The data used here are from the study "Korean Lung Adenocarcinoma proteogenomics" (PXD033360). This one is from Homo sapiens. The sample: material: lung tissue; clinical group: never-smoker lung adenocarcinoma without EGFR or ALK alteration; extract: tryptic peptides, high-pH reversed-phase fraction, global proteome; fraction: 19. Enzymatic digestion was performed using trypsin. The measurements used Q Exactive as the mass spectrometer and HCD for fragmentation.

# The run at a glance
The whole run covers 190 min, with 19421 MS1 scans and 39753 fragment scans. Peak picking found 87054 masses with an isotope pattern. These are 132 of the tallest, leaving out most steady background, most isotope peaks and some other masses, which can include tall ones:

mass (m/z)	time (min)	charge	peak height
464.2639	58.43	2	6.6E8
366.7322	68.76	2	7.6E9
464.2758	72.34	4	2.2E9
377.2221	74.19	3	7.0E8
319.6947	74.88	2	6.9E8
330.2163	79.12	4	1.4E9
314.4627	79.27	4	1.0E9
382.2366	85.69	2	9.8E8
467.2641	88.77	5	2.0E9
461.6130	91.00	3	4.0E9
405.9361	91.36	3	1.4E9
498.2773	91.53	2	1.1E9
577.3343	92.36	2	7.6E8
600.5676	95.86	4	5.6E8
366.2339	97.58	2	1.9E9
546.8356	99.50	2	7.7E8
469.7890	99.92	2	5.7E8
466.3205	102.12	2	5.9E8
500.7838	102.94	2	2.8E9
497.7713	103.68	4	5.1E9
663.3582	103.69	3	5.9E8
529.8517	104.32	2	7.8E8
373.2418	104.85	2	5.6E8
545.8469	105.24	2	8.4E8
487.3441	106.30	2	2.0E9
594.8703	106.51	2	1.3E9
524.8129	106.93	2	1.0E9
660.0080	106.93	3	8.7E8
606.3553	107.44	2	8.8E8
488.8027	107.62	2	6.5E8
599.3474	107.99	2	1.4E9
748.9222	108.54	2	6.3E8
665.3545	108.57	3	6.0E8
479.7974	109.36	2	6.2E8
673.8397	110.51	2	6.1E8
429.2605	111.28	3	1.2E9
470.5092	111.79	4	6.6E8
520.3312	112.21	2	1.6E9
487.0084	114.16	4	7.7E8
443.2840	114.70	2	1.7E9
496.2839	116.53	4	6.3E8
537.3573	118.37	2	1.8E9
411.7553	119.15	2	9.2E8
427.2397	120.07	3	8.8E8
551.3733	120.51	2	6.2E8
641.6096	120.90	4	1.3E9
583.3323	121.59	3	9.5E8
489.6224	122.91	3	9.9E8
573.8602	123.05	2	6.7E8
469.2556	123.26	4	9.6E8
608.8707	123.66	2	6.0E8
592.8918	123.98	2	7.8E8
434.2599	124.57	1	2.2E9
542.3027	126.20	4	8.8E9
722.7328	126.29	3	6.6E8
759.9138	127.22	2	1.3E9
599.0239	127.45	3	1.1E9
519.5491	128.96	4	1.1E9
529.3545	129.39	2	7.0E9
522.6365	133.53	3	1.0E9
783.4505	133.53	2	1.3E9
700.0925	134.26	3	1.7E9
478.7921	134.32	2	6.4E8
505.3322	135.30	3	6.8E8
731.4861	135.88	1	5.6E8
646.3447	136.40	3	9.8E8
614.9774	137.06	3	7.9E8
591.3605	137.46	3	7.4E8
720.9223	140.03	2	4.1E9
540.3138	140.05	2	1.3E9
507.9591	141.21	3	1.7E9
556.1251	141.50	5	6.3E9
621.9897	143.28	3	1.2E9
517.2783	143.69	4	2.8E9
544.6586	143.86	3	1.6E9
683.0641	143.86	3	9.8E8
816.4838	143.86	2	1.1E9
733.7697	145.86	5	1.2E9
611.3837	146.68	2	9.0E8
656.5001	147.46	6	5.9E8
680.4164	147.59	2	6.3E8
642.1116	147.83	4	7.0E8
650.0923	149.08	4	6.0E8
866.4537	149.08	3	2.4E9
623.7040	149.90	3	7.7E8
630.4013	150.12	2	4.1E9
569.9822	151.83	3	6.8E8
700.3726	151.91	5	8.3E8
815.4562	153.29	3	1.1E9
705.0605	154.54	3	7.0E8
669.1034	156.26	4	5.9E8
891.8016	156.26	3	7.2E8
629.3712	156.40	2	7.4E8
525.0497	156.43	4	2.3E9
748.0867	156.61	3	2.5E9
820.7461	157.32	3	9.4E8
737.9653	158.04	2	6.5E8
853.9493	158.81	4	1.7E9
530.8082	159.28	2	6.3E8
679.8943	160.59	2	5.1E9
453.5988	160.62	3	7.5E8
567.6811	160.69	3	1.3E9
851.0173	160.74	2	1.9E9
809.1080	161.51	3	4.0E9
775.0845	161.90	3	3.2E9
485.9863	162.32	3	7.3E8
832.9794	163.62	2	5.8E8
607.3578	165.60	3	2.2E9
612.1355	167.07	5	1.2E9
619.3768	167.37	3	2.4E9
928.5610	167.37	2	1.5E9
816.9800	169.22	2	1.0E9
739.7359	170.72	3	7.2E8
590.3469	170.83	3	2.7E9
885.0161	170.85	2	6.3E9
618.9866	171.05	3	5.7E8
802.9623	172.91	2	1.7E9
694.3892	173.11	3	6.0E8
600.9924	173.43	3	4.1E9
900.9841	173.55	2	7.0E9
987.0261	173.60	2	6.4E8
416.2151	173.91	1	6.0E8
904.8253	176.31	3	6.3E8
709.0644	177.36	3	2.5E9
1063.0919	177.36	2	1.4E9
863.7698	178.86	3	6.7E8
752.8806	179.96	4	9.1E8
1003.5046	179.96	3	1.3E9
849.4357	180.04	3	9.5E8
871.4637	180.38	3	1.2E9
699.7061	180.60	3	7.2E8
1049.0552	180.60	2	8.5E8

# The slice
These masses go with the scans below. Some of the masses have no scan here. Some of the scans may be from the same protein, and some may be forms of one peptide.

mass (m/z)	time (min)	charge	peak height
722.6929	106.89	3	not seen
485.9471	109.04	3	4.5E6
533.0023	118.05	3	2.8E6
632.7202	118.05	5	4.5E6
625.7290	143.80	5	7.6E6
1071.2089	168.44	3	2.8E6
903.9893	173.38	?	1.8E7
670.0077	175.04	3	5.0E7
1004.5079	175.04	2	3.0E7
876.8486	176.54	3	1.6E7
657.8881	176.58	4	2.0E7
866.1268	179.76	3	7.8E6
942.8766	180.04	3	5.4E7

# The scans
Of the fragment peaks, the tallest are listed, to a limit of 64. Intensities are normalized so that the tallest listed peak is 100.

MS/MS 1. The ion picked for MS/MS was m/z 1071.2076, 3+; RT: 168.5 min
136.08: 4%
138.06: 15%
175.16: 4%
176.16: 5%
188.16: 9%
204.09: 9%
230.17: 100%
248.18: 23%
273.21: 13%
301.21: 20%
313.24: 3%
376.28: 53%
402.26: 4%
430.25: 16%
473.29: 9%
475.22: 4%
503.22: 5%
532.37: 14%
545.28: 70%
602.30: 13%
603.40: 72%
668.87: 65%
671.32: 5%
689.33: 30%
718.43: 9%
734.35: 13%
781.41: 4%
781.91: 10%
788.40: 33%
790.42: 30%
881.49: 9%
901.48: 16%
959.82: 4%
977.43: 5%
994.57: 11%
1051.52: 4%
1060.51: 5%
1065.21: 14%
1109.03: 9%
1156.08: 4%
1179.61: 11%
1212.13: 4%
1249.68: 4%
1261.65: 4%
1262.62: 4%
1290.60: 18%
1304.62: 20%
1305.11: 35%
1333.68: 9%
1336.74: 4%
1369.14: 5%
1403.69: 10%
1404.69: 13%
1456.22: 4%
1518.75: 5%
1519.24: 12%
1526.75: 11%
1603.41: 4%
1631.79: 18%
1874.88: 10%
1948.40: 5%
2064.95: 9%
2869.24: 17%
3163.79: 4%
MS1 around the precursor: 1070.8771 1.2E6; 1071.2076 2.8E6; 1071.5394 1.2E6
Possible identities: unknown

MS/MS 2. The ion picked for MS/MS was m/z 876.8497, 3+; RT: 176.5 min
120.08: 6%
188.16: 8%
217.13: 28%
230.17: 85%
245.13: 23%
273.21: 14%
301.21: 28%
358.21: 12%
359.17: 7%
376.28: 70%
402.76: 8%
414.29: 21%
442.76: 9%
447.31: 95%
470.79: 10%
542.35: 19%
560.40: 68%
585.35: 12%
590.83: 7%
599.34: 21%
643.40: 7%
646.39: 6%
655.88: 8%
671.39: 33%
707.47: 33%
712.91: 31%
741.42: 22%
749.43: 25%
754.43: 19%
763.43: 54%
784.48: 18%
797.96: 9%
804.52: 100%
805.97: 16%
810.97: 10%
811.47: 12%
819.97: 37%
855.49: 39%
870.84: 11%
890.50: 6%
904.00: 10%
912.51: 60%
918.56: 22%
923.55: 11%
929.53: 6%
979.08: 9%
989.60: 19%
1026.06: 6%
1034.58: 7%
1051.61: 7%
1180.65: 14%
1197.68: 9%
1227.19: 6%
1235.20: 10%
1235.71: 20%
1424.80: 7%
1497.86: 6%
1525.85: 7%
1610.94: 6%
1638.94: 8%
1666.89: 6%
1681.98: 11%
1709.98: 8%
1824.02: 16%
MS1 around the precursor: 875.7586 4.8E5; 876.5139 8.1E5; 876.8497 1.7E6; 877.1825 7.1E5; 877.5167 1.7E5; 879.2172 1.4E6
Possible identities:
  (tmt)-ALQELRQELNTLANPFLAK(tmt) at M+1, high
Fragment matches: 120.08 imm F | 217.13 internal PF-CO | 230.17 cleaved tag | 245.13 internal PF | 273.21 a1 | 301.21 b1 | 358.21 internal PFL | 359.17 internal NPF | 376.28 y1 | 402.76 y5 2+ | 414.29 b2 | 447.31 y2 | 470.79 b6 2+ | 542.35 b3 | 560.40 y3 | 590.83 b8-NH3 2+ | 599.34 b8 2+ | 643.40 a4 | 655.88 b9 2+ | 671.39 b4 | 707.47 y4 | 712.91 b10 2+ | 754.43 b11-H2O 2+ | 763.43 b11 2+ | 784.48 b5 | 804.52 y5 | 810.97 b12-H2O 2+ | 811.47 b12-NH3 2+ | 819.97 b12 2+ | 855.49 b13 2+ | 870.84 p-NH3 3+ | 904.00 b14-NH3 2+ | 912.51 b14 2+ | 918.56 y6 | 923.55 b6-NH3 | 979.08 y15 2+ | 989.60 y7 | 1026.06 b16-NH3 2+ | 1034.58 b16 2+ | 1051.61 b7-NH3 | 1180.65 b8-NH3 | 1197.68 b8 | 1424.80 b10 | 1497.86 a11 | 1525.85 b11 | 1610.94 a12 | 1638.94 b12 | 1681.98 a13 | 1709.98 b13 | 1824.02 b14

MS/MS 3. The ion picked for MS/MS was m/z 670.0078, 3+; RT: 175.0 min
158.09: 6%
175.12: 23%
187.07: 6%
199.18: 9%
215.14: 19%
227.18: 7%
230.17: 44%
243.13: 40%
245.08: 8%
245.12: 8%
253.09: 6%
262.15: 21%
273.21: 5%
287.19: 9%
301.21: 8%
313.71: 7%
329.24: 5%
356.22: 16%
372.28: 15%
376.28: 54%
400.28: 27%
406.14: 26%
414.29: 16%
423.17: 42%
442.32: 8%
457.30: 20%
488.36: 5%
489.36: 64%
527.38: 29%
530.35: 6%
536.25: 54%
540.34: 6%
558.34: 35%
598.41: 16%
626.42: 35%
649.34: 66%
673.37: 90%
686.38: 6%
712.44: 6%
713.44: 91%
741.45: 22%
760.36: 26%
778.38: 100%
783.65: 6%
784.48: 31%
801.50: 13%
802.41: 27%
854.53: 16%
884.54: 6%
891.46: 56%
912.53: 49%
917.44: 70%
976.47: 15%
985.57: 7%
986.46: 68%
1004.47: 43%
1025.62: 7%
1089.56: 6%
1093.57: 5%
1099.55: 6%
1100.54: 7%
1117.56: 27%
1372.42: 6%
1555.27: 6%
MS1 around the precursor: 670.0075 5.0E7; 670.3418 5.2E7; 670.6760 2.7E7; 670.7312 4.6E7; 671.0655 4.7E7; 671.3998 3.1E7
Possible identities: none found

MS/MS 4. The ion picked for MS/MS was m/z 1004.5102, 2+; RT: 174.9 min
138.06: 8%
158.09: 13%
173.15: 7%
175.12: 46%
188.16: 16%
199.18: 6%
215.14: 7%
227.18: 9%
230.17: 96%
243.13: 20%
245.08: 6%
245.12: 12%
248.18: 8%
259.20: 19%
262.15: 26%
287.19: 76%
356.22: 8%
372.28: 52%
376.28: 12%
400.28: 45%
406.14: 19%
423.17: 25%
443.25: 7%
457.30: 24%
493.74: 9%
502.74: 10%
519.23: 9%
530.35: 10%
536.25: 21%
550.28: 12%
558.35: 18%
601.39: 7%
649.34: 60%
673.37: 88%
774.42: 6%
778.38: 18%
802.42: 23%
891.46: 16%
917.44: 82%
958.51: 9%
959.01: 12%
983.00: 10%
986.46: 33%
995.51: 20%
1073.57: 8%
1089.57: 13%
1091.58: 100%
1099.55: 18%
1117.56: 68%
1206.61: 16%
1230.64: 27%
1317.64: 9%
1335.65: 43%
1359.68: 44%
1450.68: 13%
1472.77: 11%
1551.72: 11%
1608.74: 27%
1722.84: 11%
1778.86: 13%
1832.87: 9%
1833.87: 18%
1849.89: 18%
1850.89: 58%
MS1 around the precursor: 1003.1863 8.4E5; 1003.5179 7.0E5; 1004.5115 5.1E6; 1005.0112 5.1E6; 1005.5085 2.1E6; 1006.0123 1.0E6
Possible identities: no confident match

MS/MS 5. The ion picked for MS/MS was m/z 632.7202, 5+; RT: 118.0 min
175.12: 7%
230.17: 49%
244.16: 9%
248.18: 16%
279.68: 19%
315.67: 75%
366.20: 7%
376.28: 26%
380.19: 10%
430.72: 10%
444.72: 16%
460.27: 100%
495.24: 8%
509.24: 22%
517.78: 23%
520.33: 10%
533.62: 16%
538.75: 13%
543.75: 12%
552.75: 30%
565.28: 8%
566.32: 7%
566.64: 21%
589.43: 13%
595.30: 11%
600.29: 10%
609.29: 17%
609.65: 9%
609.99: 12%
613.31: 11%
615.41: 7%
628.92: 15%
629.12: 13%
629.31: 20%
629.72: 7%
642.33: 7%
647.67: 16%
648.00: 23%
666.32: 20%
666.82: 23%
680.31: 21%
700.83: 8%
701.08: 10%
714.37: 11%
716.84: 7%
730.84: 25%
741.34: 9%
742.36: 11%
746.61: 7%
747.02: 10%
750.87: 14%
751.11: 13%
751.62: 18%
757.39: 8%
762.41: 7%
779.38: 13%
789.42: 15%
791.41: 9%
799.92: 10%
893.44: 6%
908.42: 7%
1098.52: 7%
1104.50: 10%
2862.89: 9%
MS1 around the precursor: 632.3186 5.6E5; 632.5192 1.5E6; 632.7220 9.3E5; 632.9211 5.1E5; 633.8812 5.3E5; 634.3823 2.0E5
Possible identities: unknown

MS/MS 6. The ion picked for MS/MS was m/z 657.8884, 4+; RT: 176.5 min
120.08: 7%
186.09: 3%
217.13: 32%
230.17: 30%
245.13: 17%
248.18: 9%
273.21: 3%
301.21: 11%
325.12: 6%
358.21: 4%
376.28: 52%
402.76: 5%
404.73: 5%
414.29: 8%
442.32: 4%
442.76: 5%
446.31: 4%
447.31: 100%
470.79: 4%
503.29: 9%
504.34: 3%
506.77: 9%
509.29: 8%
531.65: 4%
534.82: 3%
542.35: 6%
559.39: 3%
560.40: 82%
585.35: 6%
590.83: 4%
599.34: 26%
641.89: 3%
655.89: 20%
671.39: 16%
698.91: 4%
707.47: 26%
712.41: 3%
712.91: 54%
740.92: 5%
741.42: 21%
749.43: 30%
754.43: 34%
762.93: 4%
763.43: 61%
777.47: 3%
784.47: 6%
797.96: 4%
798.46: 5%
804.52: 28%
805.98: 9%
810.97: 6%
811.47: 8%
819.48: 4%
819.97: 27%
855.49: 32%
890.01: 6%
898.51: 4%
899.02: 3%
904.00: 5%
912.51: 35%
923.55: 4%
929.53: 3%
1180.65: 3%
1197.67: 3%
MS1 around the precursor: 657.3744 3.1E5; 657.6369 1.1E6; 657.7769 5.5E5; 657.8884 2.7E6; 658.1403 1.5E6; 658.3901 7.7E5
Possible identities:
  (tmt)-ALQELRQELNTLANPFLAK(tmt) at M+1, high
Fragment matches: 120.08 imm F | 186.09 internal AN | 217.13 internal PF-CO | 230.17 cleaved tag | 245.13 internal PF | 273.21 a1 | 301.21 b1 | 358.21 internal PFL | 376.28 y1 | 402.76 y5 2+ | 414.29 b2 | 447.31 y2 | 470.79 b6 2+ | 534.82 b7 2+ | 542.35 b3 | 560.40 y3 | 590.83 b8-NH3 2+ | 599.34 b8 2+ | 655.89 b9 2+ | 671.39 b4 | 707.47 y4 | 712.91 b10 2+ | 754.43 b11-H2O 2+ | 763.43 b11 2+ | 784.47 b5 | 804.52 y5 | 810.97 b12-H2O 2+ | 811.47 b12-NH3 2+ | 819.97 b12 2+ | 855.49 b13 2+ | 904.00 b14-NH3 2+ | 912.51 b14 2+ | 923.55 b6-NH3 | 1180.65 b8-NH3 | 1197.67 b8

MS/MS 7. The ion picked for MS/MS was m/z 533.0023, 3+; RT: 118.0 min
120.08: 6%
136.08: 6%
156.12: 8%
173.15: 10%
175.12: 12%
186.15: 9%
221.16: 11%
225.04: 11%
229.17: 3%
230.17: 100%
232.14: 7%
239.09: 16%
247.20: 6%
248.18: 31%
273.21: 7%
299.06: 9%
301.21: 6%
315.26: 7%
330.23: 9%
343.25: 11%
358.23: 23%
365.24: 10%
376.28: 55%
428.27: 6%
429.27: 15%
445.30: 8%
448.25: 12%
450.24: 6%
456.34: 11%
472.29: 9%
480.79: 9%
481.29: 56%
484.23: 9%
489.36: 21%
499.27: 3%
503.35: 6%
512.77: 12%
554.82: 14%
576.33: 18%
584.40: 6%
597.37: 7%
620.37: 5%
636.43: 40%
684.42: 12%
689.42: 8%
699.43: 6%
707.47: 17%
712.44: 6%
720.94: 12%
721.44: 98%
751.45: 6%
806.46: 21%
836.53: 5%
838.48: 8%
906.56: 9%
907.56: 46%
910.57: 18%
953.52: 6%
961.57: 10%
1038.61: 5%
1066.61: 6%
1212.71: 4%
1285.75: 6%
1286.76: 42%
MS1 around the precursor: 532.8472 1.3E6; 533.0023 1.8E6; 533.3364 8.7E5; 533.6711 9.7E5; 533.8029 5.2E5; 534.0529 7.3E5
Possible identities:
  (tmt)-AK(tmt)TSDFLK(tmt), high
Fragment matches: 120.08 imm F | 230.17 cleaved tag | 273.21 a1 | 301.21 b1 | 376.28 y1 | 472.29 b5-H2O 2+ | 481.29 b5 2+ | 489.36 y2 | 554.82 b6 2+ | 636.43 y3 | 751.45 y4 | 838.48 y5 | 961.57 b5

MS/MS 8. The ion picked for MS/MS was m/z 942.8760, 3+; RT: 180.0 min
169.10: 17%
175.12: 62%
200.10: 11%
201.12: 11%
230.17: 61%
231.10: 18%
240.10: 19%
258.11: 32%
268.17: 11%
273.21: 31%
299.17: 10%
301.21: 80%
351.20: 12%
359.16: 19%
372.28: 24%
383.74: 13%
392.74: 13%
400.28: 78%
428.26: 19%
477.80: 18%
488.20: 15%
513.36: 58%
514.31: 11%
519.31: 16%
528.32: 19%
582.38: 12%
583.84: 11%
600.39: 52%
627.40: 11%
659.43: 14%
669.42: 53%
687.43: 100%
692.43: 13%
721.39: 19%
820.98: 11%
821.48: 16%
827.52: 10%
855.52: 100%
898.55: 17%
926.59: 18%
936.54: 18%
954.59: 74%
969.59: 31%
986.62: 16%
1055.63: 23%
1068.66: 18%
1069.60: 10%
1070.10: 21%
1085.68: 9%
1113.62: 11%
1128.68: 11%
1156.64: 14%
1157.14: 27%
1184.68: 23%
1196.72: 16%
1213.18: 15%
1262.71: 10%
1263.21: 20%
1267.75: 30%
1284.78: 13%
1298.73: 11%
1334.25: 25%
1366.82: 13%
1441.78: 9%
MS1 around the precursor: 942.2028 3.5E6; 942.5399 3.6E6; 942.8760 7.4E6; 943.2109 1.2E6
Possible identities:
  (tmt)-AVLSSPAVTEQEVAQVASAILSLRR at M+2, high
Fragment matches: 169.10 internal PA | 175.12 y1 | 200.10 internal AQ | 201.12 internal LS | 230.17 cleaved tag | 231.10 internal TE | 240.10 internal EQ-H2O | 258.11 internal EQ | 268.17 internal PAV | 273.21 a1 | 299.17 internal VAQ | 301.21 b1 | 359.16 internal TEQ | 372.28 a2 | 400.28 b2 | 488.20 internal TEQE | 513.36 b3 | 514.31 y4-NH3 | 582.38 b4-H2O | 600.39 b4 | 627.40 y5-NH3 | 659.43 a5 | 669.42 b5-H2O | 687.43 b5 | 692.43 y13 2+ | 820.98 y15 2+ | 821.48 y15 2+ iso1 | 827.52 a7 | 855.52 b7 | 898.55 y8-NH3 | 926.59 a8 | 936.54 p-NH3 3+ | 954.59 b8 | 969.59 y9-NH3 | 986.62 y9 | 1055.63 b9 | 1068.66 y10-NH3 | 1069.60 y20 2+ | 1070.10 y20 2+ iso1 | 1085.68 y10 | 1156.64 y22 2+ | 1157.14 y22 2+ iso1 | 1184.68 b10 | 1196.72 y11-NH3 | 1213.18 y23 2+ | 1262.71 y24 2+ | 1263.21 y24 2+ iso1 | 1267.75 y12-NH3 | 1284.78 y12 | 1366.82 y13-NH3 | 1441.78 b12

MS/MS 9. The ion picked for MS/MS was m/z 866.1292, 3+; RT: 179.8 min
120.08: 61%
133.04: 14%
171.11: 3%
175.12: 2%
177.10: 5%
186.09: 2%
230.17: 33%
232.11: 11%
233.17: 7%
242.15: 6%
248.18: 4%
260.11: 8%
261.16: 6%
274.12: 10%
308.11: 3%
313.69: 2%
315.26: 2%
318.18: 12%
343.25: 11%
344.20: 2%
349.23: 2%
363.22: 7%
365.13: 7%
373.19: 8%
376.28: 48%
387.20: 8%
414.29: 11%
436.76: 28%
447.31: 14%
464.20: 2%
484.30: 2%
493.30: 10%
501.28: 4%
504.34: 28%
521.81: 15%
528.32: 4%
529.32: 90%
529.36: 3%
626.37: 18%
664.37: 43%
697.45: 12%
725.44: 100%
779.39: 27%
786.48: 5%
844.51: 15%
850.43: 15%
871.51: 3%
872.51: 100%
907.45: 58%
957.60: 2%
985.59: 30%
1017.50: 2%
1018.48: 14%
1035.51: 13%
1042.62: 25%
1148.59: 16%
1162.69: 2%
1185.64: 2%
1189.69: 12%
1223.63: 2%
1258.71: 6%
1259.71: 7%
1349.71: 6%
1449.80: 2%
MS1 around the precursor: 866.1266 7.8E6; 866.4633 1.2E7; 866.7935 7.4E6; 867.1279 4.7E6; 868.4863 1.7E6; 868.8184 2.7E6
Possible identities:
  (tmt)-LADPVFIGFC(cam)VLQGADC(cam)GAK(tmt), high
Fragment matches: 120.08 imm F | 133.04 imm C(cam) | 171.11 internal IG | 186.09 internal QG | 230.17 cleaved tag | 232.11 internal C(cam)V-CO | 233.17 internal FI-CO | 242.15 internal LQ | 260.11 internal C(cam)V | 261.16 internal FI | 308.11 internal FC(cam) | 315.26 a1 | 318.18 internal FIG | 343.25 b1 | 344.20 internal PVF | 365.13 internal GFC(cam) | 373.19 internal C(cam)VL | 376.28 y1 | 414.29 b2 | 447.31 y2 | 464.20 internal GFC(cam)V | 504.34 y3 | 529.32 b3 | 626.37 b4 | 664.37 y4 | 697.45 a5 | 725.44 b5 | 779.39 y5 | 844.51 a6 | 850.43 y6 | 872.51 b6 | 907.45 y7 | 957.60 a7 | 985.59 b7 | 1017.50 y8-H2O | 1018.48 y8-NH3 | 1035.51 y8 | 1042.62 b8 | 1148.59 y9 | 1189.69 b9 | 1349.71 b10

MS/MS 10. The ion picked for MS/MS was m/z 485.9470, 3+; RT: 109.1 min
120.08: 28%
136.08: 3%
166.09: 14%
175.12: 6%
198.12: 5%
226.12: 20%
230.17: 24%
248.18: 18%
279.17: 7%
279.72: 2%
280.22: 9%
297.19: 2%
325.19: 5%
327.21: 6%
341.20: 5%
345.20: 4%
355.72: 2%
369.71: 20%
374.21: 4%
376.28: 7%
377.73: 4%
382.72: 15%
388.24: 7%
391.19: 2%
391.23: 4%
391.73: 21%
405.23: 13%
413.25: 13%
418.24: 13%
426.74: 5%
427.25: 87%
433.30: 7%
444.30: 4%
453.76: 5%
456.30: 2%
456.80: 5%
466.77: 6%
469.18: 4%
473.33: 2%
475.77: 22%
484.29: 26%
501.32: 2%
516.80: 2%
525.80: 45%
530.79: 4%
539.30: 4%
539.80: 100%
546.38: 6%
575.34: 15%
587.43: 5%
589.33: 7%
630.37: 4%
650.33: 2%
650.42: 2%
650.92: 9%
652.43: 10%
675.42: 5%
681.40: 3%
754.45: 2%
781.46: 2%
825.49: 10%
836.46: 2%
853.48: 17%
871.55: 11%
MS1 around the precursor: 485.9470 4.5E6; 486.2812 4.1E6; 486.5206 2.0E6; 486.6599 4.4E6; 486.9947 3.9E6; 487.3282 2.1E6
Possible identities:
  (tmt)-RASHTAPQVLF, high
Fragment matches: 120.08 imm F | 166.09 y1 | 198.12 internal PQ-CO | 226.12 internal PQ | 230.17 cleaved tag | 279.17 y2 | 325.19 internal PQV | 341.20 b4 2+ | 382.72 b5-H2O 2+ | 391.73 b5 2+ | 418.24 b6-H2O 2+ | 427.25 b6 2+ | 466.77 b7-H2O 2+ | 475.77 b7 2+ | 530.79 b8-H2O 2+ | 539.80 b8 2+ | 589.33 b9 2+ | 681.40 b4 | 825.49 a6 | 836.46 b6-NH3 | 853.48 b6

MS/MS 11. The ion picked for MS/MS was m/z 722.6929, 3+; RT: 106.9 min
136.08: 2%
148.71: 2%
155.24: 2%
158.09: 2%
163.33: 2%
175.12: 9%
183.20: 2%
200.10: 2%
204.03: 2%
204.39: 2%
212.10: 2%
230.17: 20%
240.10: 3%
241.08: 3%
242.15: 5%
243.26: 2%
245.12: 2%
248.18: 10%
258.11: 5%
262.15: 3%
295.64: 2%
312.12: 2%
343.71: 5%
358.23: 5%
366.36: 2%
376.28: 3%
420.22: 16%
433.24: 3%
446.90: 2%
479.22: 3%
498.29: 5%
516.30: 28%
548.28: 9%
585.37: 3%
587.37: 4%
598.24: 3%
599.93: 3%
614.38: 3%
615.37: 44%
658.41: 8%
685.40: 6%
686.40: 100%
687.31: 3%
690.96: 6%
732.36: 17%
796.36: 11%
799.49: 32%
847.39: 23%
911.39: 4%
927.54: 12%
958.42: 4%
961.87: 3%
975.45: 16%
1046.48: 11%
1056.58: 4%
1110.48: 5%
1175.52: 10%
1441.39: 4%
Possible identities:
  (tmt)-QGTVALQEAQDTM(ox)QGTSR, high
Fragment matches: 158.09 y1-NH3 | 175.12 y1 | 200.10 internal AQ | 230.17 cleaved tag | 240.10 internal QE-H2O | 242.15 internal LQ | 245.12 y2-NH3 | 258.11 internal QE | 262.15 y2 | 358.23 b1 | 420.22 y4 | 498.29 b3-H2O | 516.30 b3 | 548.28 y5 | 587.37 a4 | 615.37 b4 | 658.41 a5 | 686.40 b5 | 732.36 y7-CH4SO | 796.36 y7 | 799.49 b6 | 847.39 y8-CH4SO | 911.39 y8 | 927.54 b7 | 975.45 y9-CH4SO | 1046.48 y10-CH4SO | 1056.58 b8 | 1110.48 y10 | 1175.52 y11-CH4SO

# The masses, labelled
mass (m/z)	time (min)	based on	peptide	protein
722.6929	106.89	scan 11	(tmt)-QGTVALQEAQDTM(ox)QGTSR	LAMB3
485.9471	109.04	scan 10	(tmt)-RASHTAPQVLF	ARPC2
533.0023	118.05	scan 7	(tmt)-AK(tmt)TSDFLK(tmt)	ARPC2
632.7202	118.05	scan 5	not assigned	-
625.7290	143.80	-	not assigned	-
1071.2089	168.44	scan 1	not assigned	-
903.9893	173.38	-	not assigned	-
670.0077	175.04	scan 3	not assigned	-
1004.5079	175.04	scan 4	not assigned	-
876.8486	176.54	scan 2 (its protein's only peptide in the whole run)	(tmt)-ALQELRQELNTLANPFLAK(tmt) at M+1	AHSP (rests on one peptide)
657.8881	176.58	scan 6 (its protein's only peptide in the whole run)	(tmt)-ALQELRQELNTLANPFLAK(tmt) at M+1	AHSP (rests on one peptide)
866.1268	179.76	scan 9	(tmt)-LADPVFIGFC(cam)VLQGADC(cam)GAK(tmt)	UAP1L1
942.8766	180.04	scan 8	(tmt)-AVLSSPAVTEQEVAQVASAILSLRR at M+2	LAMB3

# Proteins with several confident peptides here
- Scans 7 and 10: 2 peptides of Actin-related protein 2/3 complex subunit 2 (ARPC2, O15144). These scans cover residues 190-200 and 268-275 of its 300 residues.
- Scans 8 and 11: 2 peptides of Laminin subunit beta-3 (LAMB3, Q13751). These scans cover residues 636-660 and 989-1006 of its 1172 residues.